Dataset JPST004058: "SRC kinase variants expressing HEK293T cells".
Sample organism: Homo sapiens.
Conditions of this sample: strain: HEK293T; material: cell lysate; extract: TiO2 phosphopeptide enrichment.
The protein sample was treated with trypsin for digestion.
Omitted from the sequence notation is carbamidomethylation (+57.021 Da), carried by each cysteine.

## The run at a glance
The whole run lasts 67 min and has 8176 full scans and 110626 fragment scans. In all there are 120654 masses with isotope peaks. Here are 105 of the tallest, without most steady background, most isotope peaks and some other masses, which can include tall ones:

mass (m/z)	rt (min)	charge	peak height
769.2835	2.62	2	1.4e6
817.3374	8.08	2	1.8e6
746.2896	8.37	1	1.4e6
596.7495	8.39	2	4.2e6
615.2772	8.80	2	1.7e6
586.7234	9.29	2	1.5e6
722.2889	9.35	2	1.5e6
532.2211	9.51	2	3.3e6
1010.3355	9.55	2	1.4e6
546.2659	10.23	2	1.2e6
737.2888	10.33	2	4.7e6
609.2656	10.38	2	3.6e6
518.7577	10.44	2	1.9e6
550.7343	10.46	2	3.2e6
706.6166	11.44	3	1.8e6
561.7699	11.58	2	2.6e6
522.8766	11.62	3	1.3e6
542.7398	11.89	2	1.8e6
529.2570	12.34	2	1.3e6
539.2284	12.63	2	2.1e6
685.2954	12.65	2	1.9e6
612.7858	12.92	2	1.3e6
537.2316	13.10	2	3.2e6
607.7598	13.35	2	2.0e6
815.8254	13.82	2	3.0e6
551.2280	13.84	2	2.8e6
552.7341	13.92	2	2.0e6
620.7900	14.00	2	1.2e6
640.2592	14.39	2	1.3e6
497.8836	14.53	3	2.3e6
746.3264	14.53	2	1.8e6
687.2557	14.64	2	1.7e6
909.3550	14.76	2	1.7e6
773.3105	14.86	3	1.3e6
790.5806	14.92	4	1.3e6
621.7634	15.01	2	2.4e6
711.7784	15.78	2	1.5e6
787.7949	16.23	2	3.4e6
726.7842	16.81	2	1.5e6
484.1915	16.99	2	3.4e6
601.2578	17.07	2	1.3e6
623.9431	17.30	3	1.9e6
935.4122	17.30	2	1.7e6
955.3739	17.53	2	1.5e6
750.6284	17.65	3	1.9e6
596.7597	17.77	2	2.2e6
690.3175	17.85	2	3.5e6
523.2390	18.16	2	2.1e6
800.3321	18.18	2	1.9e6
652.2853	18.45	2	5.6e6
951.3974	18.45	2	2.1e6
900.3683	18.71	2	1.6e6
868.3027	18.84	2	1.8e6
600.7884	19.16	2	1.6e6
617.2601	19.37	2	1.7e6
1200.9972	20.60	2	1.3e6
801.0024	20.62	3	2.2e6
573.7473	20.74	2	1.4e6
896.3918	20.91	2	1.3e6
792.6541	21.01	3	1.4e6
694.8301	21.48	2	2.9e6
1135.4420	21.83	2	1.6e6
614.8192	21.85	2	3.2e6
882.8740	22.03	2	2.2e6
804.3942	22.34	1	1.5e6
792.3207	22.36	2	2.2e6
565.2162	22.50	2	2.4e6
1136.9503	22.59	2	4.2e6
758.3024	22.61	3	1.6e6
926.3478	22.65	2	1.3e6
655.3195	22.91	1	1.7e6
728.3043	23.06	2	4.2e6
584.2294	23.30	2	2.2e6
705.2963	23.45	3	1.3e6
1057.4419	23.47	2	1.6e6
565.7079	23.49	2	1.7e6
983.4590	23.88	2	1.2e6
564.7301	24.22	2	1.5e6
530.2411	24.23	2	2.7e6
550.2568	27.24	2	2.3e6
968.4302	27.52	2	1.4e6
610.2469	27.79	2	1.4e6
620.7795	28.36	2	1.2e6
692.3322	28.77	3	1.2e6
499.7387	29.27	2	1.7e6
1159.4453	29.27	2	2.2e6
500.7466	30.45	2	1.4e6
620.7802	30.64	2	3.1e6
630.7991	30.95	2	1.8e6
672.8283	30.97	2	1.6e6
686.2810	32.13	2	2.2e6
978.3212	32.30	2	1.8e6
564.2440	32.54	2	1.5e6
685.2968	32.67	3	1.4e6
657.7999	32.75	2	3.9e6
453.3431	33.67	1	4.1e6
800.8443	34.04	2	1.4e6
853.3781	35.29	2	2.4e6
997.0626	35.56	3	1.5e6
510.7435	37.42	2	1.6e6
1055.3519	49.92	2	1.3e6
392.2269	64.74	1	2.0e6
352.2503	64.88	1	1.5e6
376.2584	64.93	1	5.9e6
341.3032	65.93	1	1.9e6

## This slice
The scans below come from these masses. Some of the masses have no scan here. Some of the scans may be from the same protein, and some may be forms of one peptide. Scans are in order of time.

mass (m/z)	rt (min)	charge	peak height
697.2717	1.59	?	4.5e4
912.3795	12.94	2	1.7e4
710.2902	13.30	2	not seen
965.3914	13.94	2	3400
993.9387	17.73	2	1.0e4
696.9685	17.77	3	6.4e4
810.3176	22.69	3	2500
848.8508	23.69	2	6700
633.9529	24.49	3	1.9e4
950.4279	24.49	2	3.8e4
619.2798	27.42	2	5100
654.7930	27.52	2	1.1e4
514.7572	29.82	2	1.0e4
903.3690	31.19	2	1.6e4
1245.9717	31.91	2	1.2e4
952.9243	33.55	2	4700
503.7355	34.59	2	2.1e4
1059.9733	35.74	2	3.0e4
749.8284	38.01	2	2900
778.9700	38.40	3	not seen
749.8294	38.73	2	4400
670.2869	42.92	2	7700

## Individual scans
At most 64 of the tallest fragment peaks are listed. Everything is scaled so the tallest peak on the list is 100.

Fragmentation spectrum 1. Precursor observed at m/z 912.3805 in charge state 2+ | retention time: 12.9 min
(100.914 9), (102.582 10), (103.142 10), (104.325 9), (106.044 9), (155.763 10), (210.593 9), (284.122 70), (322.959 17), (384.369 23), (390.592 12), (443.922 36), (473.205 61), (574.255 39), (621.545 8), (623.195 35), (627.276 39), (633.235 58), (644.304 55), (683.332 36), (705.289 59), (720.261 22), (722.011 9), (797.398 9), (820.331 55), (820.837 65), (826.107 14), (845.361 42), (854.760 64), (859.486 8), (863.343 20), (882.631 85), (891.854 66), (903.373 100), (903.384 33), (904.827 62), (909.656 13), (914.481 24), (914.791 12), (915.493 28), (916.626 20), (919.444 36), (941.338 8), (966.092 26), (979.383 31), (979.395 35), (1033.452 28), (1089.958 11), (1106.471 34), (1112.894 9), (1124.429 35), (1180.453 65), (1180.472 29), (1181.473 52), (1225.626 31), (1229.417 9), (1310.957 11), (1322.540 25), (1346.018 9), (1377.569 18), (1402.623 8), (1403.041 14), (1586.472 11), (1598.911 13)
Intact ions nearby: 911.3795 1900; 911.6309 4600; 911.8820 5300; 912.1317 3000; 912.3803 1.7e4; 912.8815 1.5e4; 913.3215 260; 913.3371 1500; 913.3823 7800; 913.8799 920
Marked peaks: 633.24 (y5), 720.26 (y6 +S), 979.38 (y9 +STA), 1180.47 (y12 +GGS), 705.29 (y15++ +GTA), 820.33 (y17++ +ET), 845.36 (b10), 1033.45 (b12 +ST), 903.37 (prec-H2O++), 820.84 (y17++ M+1)
Best candidate: SPETGTAGGSSTASY[+79.9663]SAGR (confidence 0.90)

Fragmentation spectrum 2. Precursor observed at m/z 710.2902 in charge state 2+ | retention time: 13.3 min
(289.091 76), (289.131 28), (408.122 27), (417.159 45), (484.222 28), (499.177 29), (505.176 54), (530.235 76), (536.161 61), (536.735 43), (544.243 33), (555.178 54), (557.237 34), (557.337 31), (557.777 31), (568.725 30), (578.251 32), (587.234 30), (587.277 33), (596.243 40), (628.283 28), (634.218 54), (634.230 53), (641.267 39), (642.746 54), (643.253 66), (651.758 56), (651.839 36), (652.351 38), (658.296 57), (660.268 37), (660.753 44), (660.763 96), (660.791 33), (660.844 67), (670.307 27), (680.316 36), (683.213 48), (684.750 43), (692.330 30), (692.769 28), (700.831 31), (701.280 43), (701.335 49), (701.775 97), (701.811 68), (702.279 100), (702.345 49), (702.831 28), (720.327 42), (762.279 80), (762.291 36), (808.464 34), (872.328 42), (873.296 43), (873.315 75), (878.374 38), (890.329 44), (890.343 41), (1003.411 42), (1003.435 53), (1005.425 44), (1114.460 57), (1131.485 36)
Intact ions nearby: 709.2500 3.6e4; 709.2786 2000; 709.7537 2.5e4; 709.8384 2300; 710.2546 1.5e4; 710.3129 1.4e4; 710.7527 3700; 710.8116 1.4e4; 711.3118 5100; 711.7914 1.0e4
Marked peaks: 505.18 (y3 +Y[+79.9663]SR), 634.22 (y4 +E), 762.28 (y5 +Q), 890.34 (y6 +Q), 1003.44 (y7 +L), 1131.49 (y8 +Q), 289.09 (b2 +CQ), 417.16 (b3 +Q), 530.24 (b4 +L), 658.30 (b5 +Q), 872.33 (y6-H2O), 873.32 (y6-NH3), 1114.46 (y8-NH3), 557.24 (y8-H2O++), 641.27 (b5-NH3), 701.28 (prec-H2O++), 701.78 (prec-NH3++), 702.28 (prec-NH3++ M+1)
Best candidate: CQQLQQEY[+79.9663]SR (confidence 0.99)

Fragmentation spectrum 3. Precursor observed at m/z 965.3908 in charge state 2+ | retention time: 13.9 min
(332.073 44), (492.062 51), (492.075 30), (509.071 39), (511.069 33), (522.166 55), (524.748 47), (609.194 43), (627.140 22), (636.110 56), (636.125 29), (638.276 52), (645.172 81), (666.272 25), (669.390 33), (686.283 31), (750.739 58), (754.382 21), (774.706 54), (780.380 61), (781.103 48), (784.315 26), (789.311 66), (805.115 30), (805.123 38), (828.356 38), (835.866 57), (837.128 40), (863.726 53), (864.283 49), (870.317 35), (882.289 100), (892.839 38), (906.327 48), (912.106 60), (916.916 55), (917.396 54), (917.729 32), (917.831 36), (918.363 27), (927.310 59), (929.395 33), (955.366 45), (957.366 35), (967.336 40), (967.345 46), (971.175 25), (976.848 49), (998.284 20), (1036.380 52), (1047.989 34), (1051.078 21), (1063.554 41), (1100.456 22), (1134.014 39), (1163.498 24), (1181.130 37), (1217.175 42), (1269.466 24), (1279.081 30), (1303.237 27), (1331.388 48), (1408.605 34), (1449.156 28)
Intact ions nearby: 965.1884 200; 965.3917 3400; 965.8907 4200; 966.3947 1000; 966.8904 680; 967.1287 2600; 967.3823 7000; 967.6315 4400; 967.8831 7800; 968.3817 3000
Marked peaks: 780.38 (y8), 524.75 (y11++ +PGN), 1163.50 (y12 +D), 1408.61 (y15 +STG), 522.17 (b4), 609.19 (b5 +S), 882.29 (b8 +TGD), 1036.38 (b10 +PG), 784.32 (b8-H3PO4), 864.28 (b8-H2O)
Best candidate: S[+79.9663]PQESTGDPGNSSSVSEGK (confidence 0.85)

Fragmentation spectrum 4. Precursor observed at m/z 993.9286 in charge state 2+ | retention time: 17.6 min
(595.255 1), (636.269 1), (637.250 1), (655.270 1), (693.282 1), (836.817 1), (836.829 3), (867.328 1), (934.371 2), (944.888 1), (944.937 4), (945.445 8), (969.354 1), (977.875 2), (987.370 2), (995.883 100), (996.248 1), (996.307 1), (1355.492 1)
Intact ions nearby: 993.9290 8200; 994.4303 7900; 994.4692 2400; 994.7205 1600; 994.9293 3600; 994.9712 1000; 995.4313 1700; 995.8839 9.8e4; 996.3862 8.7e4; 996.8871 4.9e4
Marked peaks: 945.45 (y8), 944.94 (prec-H3PO4++)
Best candidate: S[+79.9663]S[+79.9663]RNGGLPLQEQPMGQK (confidence 0.35)

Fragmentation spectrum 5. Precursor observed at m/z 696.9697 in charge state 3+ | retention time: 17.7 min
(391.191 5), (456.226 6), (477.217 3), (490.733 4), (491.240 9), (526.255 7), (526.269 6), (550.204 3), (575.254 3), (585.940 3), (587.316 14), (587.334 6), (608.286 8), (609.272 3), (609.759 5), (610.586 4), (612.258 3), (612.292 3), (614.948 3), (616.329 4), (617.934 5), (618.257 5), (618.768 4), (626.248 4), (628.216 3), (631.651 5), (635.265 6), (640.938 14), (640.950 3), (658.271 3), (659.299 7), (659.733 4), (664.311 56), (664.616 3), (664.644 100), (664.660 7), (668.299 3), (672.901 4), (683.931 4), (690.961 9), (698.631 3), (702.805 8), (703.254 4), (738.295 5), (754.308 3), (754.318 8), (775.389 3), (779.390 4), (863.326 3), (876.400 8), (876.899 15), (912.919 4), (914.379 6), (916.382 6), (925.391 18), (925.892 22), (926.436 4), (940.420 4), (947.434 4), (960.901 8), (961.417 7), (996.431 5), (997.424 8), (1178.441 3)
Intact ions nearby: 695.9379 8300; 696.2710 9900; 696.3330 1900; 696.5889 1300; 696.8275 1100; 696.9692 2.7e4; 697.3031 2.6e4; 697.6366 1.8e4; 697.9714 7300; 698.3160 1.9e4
Marked peaks: no ion series assigned
Best candidate: not identified

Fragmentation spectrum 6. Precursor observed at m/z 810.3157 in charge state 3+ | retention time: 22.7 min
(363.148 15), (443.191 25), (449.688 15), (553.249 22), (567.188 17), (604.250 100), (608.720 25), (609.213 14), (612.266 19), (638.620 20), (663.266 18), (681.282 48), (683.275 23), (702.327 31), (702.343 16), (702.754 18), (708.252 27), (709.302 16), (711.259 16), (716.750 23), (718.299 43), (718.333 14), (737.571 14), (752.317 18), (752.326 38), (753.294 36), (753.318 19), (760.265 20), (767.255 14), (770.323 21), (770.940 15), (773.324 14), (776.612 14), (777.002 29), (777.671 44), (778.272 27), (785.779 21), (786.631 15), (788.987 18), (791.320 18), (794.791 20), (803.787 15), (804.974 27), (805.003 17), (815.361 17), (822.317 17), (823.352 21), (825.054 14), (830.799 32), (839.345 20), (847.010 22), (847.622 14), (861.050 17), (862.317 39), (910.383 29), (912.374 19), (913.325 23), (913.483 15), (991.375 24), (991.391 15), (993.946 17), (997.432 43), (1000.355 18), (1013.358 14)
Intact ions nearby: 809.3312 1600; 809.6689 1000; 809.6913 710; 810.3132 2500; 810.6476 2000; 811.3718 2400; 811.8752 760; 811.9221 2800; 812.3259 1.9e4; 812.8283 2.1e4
Marked peaks: 681.28 (y5), 752.32 (y6 +A), 823.35 (y7 +A), 910.38 (y8 +S), 997.43 (y9 +S), 567.19 (b4), 753.29 (b6 +SV), 913.33 (b7 +C), 1000.36 (b8 +S), 608.72 (b10++ +DT), 716.75 (b12++ +SE), 760.27 (b13++ +S), 803.79 (b14++ +S), 663.27 (y5-H2O), 815.36 (b7-H3PO4), 708.25 (b12-NH3++), 794.79 (b14-H2O++), 830.80 (b15-NH3++)
Best candidate: S[+79.9663]RENSVCSDTSESSAAEFDDR (confidence 0.50); else SRENS[+79.9663]VCSDTSESSAAEFDDR (confidence 0.45)

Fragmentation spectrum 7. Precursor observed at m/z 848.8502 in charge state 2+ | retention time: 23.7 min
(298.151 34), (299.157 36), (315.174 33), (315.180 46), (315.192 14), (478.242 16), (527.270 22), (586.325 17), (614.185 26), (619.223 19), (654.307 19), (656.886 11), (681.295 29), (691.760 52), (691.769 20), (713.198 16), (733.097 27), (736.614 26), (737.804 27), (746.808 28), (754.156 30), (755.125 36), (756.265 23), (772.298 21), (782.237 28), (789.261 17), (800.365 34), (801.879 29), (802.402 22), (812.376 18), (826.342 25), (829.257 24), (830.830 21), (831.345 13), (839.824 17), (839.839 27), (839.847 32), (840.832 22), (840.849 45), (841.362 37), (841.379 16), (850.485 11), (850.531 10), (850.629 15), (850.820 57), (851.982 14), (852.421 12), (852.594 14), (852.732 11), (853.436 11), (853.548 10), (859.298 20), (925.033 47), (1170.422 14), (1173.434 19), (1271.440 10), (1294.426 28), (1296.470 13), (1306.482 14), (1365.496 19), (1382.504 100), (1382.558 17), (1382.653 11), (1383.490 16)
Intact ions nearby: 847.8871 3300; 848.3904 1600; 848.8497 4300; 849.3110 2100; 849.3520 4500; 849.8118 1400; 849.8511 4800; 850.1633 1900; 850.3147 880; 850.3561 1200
Marked peaks: 654.31 (y6), 812.38 (y8 +SA), 1170.42 (y10 +Y[+79.9663]D), 1382.50 (y12 +PD), 691.76 (y12++), 315.18 (b2 +WK), 1365.50 (y12-NH3), 746.81 (y13-H2O++), 298.15 (b2-NH3), 839.84 (prec-H2O++)
Best candidate: WKPDY[+79.9663]DSAASEYGK (confidence 0.90)

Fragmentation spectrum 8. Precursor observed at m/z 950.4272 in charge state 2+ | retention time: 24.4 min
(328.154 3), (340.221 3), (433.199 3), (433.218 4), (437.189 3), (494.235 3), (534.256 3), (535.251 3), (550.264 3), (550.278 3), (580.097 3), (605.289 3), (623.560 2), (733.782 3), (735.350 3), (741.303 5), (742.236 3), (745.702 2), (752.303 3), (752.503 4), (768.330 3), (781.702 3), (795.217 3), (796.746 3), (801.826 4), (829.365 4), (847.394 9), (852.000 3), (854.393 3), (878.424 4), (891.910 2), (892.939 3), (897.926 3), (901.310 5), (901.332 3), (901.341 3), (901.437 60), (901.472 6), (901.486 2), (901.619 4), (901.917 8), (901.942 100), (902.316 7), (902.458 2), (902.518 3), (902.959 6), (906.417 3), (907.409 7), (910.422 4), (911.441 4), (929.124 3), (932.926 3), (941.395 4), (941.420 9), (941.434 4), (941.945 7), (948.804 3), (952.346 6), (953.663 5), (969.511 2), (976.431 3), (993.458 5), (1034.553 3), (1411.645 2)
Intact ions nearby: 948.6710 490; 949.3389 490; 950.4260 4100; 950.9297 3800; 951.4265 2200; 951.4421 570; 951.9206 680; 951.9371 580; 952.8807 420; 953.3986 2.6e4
Marked peaks: 433.20 (y3 +EER), 534.26 (y4 +T), 605.29 (y5 +A), 906.42 (y8 +TEA), 993.46 (y9 +S), 437.19 (b3 +RLS[+79.9663]), 550.28 (b4 +L), 735.35 (b6 +GQ), 907.41 (b8 +GD), 976.43 (b9-H2O), 901.44 (prec-H3PO4++), 941.42 (prec-H2O++)
Best candidate: RLS[+79.9663]LGQGDSTEAATEER (confidence 0.99)

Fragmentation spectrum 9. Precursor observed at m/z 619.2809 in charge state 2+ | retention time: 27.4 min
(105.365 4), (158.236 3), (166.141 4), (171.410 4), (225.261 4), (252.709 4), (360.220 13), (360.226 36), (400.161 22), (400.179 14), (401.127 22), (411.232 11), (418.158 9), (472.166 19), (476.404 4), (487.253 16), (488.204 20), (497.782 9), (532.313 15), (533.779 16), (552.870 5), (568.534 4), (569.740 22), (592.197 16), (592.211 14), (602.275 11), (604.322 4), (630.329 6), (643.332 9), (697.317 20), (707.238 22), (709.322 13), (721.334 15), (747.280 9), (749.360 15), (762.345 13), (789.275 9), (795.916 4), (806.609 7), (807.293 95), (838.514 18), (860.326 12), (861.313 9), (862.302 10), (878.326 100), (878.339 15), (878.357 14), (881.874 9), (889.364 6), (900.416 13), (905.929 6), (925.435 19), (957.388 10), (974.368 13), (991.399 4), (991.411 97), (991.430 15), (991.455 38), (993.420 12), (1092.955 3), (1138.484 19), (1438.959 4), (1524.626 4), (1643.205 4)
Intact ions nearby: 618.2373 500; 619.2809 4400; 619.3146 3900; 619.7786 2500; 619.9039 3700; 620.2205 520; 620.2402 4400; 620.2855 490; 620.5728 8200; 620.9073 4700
Marked peaks: 592.20 (y4), 807.29 (y6 +TN), 878.33 (y7 +A), 991.41 (y8 +L), 1138.48 (y9 +F), 569.74 (y9++), 360.23 (b3 +VFL), 532.31 (b5 +AT), 789.28 (y6-H2O), 860.33 (y7-H2O), 861.31 (y7-NH3), 974.37 (y8-NH3), 418.16 (TNSD internal)
Best candidate: VFLATNSDY[+79.9663]K (confidence 0.99)

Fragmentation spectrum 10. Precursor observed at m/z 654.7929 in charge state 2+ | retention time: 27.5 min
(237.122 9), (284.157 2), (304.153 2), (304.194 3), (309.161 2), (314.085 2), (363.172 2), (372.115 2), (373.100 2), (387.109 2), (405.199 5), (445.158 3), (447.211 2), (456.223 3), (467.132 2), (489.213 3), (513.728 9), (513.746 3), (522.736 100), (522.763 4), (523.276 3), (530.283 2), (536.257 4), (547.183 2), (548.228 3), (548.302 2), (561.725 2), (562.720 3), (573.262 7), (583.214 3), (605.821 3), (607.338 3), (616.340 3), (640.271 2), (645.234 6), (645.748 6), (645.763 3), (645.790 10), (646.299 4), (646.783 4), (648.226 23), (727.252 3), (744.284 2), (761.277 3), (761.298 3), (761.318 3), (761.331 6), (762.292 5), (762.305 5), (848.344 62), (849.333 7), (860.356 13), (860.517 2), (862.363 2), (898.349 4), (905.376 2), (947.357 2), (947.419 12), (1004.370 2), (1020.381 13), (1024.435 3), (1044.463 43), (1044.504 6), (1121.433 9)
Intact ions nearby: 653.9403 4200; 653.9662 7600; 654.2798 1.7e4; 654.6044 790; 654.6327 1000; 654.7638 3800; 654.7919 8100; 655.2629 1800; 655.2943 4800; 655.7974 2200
Marked peaks: 405.20 (y3 +EEK), 648.23 (y4 +Y[+79.9663]), 761.32 (y5 +I), 848.34 (y6 +S), 947.42 (y7 +V), 1044.46 (y8 +P), 522.74 (y8++), 573.26 (y9++ +T), 744.28 (y5-NH3), 513.73 (y8-H2O++), 237.12 (a2), 645.79 (prec-H2O++)
Best candidate: YTPVSIY[+79.9663]EEK (confidence 0.99)

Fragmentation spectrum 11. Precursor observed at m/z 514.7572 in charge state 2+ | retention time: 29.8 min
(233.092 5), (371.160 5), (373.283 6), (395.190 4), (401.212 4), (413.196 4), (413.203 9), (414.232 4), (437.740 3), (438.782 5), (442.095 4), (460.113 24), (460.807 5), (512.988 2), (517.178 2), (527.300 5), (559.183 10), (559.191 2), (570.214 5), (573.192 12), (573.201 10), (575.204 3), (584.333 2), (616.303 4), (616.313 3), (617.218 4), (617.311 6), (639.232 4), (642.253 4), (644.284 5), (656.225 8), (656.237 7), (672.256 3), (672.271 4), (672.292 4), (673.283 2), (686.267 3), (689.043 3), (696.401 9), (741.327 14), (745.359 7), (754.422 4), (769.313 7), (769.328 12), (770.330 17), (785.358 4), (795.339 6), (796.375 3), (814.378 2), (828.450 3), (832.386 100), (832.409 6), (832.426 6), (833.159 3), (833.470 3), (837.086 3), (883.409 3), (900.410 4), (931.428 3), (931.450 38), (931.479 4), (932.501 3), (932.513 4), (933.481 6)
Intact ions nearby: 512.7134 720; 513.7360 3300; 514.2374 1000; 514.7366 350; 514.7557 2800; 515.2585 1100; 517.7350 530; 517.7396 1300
Marked peaks: 373.28 (y3 +IIK), 616.31 (y4 +Y[+79.9663]), 745.36 (y5 +E), 832.39 (y6 +S), 931.45 (y7 +V), 413.20 (b4), 656.24 (b5 +Y[+79.9663]), 769.31 (b6 +I), 814.38 (y6-H2O), 395.19 (b4-H2O), 741.33 (a6), 460.11 (SEY[+79.9663] internal), 559.18 (VSEY[+79.9663] internal), 573.20 (SEY[+79.9663]I internal)
Best candidate: PVSEY[+79.9663]IIK (confidence 0.99)

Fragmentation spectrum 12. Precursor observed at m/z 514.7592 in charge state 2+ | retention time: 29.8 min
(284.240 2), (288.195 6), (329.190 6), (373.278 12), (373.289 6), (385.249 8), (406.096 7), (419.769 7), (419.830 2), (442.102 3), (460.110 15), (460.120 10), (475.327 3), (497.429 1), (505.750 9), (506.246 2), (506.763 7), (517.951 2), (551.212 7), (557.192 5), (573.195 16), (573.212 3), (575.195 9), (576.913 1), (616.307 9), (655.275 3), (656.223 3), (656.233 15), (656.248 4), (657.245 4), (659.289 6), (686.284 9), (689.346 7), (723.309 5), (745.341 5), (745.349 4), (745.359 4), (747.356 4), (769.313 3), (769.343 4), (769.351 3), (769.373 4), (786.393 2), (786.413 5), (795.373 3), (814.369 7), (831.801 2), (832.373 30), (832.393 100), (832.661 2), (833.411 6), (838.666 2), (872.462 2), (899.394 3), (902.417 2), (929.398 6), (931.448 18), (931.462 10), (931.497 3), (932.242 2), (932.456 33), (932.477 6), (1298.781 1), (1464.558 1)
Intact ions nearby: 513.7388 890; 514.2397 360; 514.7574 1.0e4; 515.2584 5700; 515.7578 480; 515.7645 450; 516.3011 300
The same precursor as scan 11 and at about the same time. The peaks in common include scan 11's b5, b6, y3, y4, y5, y6 and y7.
Marked peaks: 373.28 (y3 +IIK), 616.31 (y4 +Y[+79.9663]), 745.35 (y5 +E), 832.37 (y6 +S), 931.45 (y7 +V), 656.23 (b5), 769.31 (b6 +I), 814.37 (y6-H2O), 505.75 (prec-H2O++), 506.25 (prec-NH3++), 442.10 (SEY[+79.9663]-H2O internal), 460.11 (SEY[+79.9663] internal), 573.20 (SEY[+79.9663]I internal)
Best candidate: PVSEY[+79.9663]IIK (confidence 0.99)

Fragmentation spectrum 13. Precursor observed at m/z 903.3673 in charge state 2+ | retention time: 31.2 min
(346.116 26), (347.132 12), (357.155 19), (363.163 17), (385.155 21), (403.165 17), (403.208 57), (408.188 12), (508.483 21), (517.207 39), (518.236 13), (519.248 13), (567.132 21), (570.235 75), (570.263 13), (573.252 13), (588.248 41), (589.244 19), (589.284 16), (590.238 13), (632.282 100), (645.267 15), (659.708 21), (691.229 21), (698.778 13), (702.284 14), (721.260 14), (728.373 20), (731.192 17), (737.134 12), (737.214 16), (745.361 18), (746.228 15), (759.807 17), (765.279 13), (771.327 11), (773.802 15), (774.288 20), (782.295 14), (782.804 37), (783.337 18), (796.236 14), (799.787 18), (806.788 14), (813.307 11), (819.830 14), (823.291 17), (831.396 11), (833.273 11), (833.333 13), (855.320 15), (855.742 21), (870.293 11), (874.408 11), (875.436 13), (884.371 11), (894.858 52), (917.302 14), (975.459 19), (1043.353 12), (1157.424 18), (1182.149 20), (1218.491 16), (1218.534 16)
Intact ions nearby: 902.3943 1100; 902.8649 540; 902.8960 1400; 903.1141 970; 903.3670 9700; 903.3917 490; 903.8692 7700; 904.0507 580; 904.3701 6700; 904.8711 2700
Marked peaks: 403.21 (y3 +PMR), 518.24 (y4 +D), 632.28 (y5 +N), 745.36 (y6 +L), 874.41 (y7 +E), 975.46 (y8 +T), 1218.49 (y9 +Y[+79.9663]), 645.27 (y10++ +A), 702.28 (y11++ +N), 782.30 (y12++ +C), 403.17 (b3 +EIC), 517.21 (b4 +N), 588.25 (b5 +A), 773.80 (y12-NH3++), 385.16 (b3-H2O), 570.24 (b5-H2O), 1043.35 (b8-H2O), 1157.42 (b9-NH3), 894.86 (prec-NH3++), 346.12 (CNA internal)
Best candidate: EICNAY[+79.9663]TELNDPMR (confidence 0.98)

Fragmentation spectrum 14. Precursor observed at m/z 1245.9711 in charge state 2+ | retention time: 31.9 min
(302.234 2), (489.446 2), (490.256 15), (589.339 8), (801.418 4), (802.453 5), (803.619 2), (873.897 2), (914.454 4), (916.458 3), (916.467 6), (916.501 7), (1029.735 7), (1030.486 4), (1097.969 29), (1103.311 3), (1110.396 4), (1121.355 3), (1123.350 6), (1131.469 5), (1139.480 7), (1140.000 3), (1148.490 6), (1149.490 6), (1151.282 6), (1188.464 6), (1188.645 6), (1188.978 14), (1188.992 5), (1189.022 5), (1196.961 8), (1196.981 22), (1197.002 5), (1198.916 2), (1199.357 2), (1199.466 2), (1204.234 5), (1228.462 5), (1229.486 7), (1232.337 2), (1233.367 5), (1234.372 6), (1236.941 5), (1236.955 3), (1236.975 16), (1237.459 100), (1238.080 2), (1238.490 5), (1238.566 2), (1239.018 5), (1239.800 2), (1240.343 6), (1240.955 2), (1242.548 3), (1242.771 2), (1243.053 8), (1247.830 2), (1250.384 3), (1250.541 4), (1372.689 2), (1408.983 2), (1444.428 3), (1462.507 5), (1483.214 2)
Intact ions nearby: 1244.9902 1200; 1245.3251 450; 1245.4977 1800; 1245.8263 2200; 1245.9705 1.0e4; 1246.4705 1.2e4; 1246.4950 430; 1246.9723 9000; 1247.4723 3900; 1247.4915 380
Marked peaks: 490.26 (y4), 589.34 (y5 +V), 801.42 (y7 +PD), 1030.49 (y9 +DN), 1242.55 (y11 +PD), 1103.31 (b8-NH3), 1232.34 (b9-NH3), 1444.43 (b11-NH3), 1196.98 (prec-H3PO4++), 1236.98 (prec-H2O++), 1237.46 (prec-NH3++)
Best candidate: QHY[+79.9663]LS[+79.9663]SEDEPDDNPDVLDSR (confidence 0.45); else QHY[+79.9663]LSS[+79.9663]EDEPDDNPDVLDSR (confidence 0.45)

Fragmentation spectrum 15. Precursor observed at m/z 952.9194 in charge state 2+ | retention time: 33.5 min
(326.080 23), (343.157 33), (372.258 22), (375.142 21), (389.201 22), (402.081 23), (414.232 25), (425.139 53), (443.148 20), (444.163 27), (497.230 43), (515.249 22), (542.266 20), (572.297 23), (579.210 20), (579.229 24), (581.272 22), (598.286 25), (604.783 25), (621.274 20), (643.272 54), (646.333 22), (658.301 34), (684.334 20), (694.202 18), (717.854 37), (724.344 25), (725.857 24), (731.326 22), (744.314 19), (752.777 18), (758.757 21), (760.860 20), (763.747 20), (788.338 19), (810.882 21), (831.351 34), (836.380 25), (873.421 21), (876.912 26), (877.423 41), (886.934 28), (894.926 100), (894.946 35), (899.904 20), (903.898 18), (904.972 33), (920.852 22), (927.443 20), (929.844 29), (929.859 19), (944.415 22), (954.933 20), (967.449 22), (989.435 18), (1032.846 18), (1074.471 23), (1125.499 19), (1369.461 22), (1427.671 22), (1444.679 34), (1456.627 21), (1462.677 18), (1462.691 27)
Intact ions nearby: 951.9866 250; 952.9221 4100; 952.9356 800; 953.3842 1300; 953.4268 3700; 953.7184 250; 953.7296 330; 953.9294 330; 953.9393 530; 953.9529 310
Marked peaks: 443.15 (y4), 643.27 (y6 +TV), 744.31 (y7 +T), 831.35 (y8 +S), 343.16 (b3 +ENV), 515.25 (b5 +AT), 731.33 (b7 +TD), 1462.69 (b14), 425.14 (y4-H2O), 646.33 (y7-H3PO4), 497.23 (b5-H2O), 598.29 (b6-H2O), 927.44 (b9-H2O), 1444.68 (b14-H2O), 944.42 (prec-NH3++), 389.20 (STTV internal)
Best candidate: ENVATTDTLESTTVGTS[+79.9663]V (confidence 0.75); else ENVATTDTLESTTVGT[+79.9663]SV (confidence 0.10)

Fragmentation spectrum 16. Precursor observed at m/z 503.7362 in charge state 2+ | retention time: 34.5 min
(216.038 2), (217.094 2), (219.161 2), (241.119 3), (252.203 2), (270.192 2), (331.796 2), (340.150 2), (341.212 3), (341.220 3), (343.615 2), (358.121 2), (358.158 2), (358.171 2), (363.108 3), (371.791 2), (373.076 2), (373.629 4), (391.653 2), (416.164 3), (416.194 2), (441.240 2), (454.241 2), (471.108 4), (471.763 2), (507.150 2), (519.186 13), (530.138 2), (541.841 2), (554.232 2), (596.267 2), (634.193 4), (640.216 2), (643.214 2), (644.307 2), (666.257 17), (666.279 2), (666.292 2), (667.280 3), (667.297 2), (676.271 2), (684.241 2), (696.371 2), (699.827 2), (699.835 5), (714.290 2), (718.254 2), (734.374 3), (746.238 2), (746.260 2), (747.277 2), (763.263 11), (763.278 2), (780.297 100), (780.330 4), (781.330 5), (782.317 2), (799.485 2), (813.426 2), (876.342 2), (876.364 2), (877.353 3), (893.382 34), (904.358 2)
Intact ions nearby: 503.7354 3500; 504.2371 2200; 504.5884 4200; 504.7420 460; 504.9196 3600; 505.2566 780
Marked peaks: 519.19 (y3 +Y[+79.9663]EK), 666.26 (y4 +F), 780.30 (y5 +N), 893.38 (y6 +L), 341.22 (b3 +LLN), 876.36 (y6-NH3), 714.29 (b5-NH3), 634.19 (NFY[+79.9663]E internal)
Best candidate: LLNFY[+79.9663]EK (confidence 0.99)

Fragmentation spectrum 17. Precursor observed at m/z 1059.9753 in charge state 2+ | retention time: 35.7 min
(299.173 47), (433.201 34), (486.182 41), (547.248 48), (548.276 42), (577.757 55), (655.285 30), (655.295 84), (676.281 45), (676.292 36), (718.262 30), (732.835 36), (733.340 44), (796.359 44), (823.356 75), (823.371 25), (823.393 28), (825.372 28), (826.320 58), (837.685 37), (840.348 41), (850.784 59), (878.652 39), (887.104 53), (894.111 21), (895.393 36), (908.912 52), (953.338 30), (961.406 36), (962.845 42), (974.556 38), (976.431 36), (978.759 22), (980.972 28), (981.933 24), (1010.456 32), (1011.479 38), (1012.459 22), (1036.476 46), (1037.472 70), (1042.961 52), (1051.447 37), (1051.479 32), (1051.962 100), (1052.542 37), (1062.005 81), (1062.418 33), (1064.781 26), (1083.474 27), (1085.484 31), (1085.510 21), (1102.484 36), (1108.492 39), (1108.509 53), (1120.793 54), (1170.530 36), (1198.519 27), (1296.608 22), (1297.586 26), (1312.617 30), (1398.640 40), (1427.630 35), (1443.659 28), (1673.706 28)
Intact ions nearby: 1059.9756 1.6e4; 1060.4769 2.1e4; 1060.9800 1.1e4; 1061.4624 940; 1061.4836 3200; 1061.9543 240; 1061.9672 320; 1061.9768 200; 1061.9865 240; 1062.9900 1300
Marked peaks: 433.20 (y3 +EER), 547.25 (y4 +N), 676.29 (y5 +E), 823.36 (y6 +F), 1036.48 (y8 +NV), 732.84 (y12++), 299.17 (b3 +AVQ), 655.29 (b5 +LY[+79.9663]), 1012.46 (b8 +QQT), 1083.47 (b9 +A), 1296.61 (b11 +NV), 1443.66 (b12 +F), 1051.48 (prec-NH3++), 733.34 (y12++ M+1)
Best candidate: AVQLY[+79.9663]QQTANVFENEER (confidence 0.95)

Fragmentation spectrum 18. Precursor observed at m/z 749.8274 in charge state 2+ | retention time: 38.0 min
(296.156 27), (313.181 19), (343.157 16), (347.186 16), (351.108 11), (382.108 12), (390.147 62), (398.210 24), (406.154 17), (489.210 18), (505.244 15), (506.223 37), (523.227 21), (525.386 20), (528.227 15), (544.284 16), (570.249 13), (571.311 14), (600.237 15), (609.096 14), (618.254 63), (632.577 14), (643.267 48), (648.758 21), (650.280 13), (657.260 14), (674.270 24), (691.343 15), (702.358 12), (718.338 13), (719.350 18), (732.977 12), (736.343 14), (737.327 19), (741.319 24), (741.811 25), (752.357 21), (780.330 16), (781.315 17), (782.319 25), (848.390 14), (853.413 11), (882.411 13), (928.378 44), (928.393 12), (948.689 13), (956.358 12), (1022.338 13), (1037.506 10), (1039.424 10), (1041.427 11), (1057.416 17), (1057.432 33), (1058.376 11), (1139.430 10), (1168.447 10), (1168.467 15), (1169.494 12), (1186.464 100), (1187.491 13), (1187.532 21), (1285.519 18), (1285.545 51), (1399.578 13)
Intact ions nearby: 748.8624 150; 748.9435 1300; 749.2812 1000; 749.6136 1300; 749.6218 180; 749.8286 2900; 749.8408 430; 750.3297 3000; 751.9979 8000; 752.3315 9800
Marked peaks: 390.15 (y2 +Y[+79.9663]K), 489.21 (y3 +V), 618.25 (y4 +E), 781.32 (y5 +Y), 928.38 (y6 +F), 1057.43 (y7 +E), 1186.46 (y8 +E), 1285.55 (y9 +V), 643.27 (y9++), 1399.58 (y10 +N), 313.18 (b3 +VNV), 718.34 (b6 +EEF), 600.24 (y4-H2O), 1039.42 (y7-H2O), 1168.47 (y8-H2O), 296.16 (b3-NH3), 741.32 (prec-NH3++), 343.16 (NVE internal)
Best candidate: VNVEEFYEVY[+79.9663]K (confidence 0.99)

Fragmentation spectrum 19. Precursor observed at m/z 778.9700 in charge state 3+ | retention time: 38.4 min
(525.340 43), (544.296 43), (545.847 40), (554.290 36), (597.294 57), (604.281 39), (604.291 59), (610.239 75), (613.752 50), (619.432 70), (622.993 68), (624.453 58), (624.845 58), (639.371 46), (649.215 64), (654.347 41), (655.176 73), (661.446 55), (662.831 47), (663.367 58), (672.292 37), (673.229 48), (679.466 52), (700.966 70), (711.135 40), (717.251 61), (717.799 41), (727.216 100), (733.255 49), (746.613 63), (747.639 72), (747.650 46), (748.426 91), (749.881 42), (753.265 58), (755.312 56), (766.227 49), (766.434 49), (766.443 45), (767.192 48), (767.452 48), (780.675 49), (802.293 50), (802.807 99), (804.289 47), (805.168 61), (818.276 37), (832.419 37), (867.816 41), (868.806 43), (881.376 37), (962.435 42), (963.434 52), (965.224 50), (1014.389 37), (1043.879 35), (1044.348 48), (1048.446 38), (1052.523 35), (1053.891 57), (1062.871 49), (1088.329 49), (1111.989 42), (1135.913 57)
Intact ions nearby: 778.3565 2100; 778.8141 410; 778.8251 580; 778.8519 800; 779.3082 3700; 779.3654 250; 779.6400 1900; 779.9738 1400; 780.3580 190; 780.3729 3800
Marked peaks: 804.29 (y14++), 755.31 (y14-H3PO4++)
Best candidate: AEADDPQDM[+15.9949]ACTPSGDS[+79.9663]LETK as its M+1 isotope (confidence 0.25); else AEADDPQDM[+15.9949]ACTPS[+79.9663]GDSLETK as its M+1 isotope (confidence 0.20); else AEADDPQDM[+15.9949]ACT[+79.9663]PSGDSLETK as its M+1 isotope (confidence 0.10)

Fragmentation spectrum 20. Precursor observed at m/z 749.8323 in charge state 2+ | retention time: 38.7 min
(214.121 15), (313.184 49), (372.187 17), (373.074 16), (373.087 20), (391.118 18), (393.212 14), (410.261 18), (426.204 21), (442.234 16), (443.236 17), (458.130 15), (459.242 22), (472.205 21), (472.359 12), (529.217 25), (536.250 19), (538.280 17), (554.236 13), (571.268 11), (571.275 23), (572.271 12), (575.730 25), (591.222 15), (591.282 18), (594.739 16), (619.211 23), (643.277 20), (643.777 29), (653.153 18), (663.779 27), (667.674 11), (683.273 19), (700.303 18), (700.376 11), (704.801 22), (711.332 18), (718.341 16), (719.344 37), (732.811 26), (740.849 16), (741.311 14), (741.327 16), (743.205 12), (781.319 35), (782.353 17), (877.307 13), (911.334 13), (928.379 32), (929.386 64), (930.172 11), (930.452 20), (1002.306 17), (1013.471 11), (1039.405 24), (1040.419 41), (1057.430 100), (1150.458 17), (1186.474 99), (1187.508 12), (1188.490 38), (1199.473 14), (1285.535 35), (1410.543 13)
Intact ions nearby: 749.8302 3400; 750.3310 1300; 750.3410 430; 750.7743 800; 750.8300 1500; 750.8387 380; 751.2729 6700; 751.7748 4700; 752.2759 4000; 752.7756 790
The same precursor as scan 18. A modification may sit on another residue here, which would move the fragments between the two sites. The peaks in common include that scan's b3, b6, y5, y6, y7, y8, y9 and y9++.
Marked peaks: 538.28 (y4), 781.32 (y5 +Y[+79.9663]), 928.38 (y6 +F), 1057.43 (y7 +E), 529.22 (y7++), 1186.47 (y8 +E), 1285.54 (y9 +V), 643.28 (y9++), 700.30 (y10++ +N), 214.12 (b2 +VN), 313.18 (b3 +V), 442.23 (b4 +E), 571.28 (b5 +E), 718.34 (b6 +F), 1039.41 (y7-H2O), 1040.42 (y7-NH3), 554.24 (b5-NH3), 741.31 (prec-NH3++), 472.21 (NVEE internal), 643.78 (y9++ M+1)
Best candidate: VNVEEFY[+79.9663]EVYK (confidence 0.95); else VNVEEFYEVY[+79.9663]K (confidence 0.05)

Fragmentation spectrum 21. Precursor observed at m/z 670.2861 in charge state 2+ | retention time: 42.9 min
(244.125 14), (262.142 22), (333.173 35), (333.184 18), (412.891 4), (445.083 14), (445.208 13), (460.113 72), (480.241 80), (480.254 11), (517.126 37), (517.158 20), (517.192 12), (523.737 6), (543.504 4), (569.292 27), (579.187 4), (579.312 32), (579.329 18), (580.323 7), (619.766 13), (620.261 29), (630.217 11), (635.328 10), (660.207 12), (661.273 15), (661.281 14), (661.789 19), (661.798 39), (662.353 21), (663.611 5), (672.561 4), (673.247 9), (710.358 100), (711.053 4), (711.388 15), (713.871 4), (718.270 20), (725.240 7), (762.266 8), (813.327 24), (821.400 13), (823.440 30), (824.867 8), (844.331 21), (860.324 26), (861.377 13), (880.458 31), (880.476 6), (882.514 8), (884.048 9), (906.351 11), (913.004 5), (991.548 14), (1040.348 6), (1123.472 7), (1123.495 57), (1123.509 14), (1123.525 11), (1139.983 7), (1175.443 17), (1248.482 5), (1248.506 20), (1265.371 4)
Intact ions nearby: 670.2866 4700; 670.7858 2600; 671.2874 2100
Marked peaks: 262.14 (y2 +DK), 333.17 (y3 +A), 480.24 (y4 +F), 579.31 (y5 +V), 710.36 (y6 +M), 823.44 (y7 +L), 880.46 (y8 +G), 1123.50 (y9 +Y[+79.9663]), 619.77 (y10++ +D), 460.11 (b3 +TDY[+79.9663]), 517.13 (b4 +G), 630.22 (b5 +L), 860.32 (b7 +MV), 244.13 (y2-H2O), 1175.44 (b10-H2O), 661.28 (prec-H2O++), 661.79 (prec-H2O++ M+1)
Best candidate: TDY[+79.9663]GLMVFADK (confidence 0.99)

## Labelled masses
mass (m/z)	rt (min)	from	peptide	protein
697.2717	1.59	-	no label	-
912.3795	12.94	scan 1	SPETGTAGGSSTASY[+79.9663]SAGR	BOD1L1
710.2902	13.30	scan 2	CQQLQQEY[+79.9663]SR	CDK5RAP3
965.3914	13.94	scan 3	S[+79.9663]PQESTGDPGNSSSVSEGK	TRPS1
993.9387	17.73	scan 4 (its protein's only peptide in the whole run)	S[+79.9663]S[+79.9663]RNGGLPLQEQPMGQK (only a guess)	KLHL30-AS1, if the peptide is right (rests on one peptide)
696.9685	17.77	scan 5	no label	-
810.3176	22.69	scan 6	S[+79.9663]RENSVCSDTSESSAAEFDDR (site uncertain)	URI1
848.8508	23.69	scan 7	WKPDY[+79.9663]DSAASEYGK	NAPG
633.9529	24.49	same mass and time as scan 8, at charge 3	RLS[+79.9663]LGQGDSTEAATEER	FAM83H
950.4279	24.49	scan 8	RLS[+79.9663]LGQGDSTEAATEER	FAM83H
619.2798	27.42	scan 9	VFLATNSDY[+79.9663]K	NT5C2
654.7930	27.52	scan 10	YTPVSIY[+79.9663]EEK	KAT14
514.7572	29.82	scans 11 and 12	PVSEY[+79.9663]IIK	BOD1L1
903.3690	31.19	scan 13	EICNAY[+79.9663]TELNDPMR	KARS1
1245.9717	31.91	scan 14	QHY[+79.9663]LS[+79.9663]SEDEPDDNPDVLDSR (site uncertain)	BOD1L1
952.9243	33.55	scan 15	ENVATTDTLESTTVGTS[+79.9663]V (site uncertain)	KARS1
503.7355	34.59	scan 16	LLNFY[+79.9663]EK	ERCC2
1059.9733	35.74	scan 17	AVQLY[+79.9663]QQTANVFENEER	NAPG
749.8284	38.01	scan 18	VNVEEFYEVY[+79.9663]K	NME7
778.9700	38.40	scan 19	AEADDPQDM[+15.9949]ACTPSGDS[+79.9663]LETK as its M+1 isotope (only a guess)	TRPS1, if the peptide is right
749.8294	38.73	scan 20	VNVEEFY[+79.9663]EVYK (site uncertain)	NME7
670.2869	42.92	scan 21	TDY[+79.9663]GLMVFADK	ERCC2

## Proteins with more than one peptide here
- Scans 1, 11, 12 and 14: 3 peptides of Biorientation of chromosomes in cell division protein 1-like 1 (BOD1L1, Q8NFC6). These scans cover residues 808-815, 2475-2493 and 2775-2794 of its 3051 residues.
- Scans 7 and 17: 2 peptides of Gamma-soluble NSF attachment protein (NAPG, Q99747). These scans cover residues 27-40 and 133-149 of its 312 residues.
- Scans 13 and 15: 2 peptides of Lysine--tRNA ligase (KARS1, Q15046). These scans cover residues 494-507 and 580-597 of its 597 residues.
- Scans 16 and 21: 2 peptides of General transcription and DNA repair factor IIH helicase subunit XPD (ERCC2, P18074). These scans cover residues 90-96 and 672-682 of its 760 residues.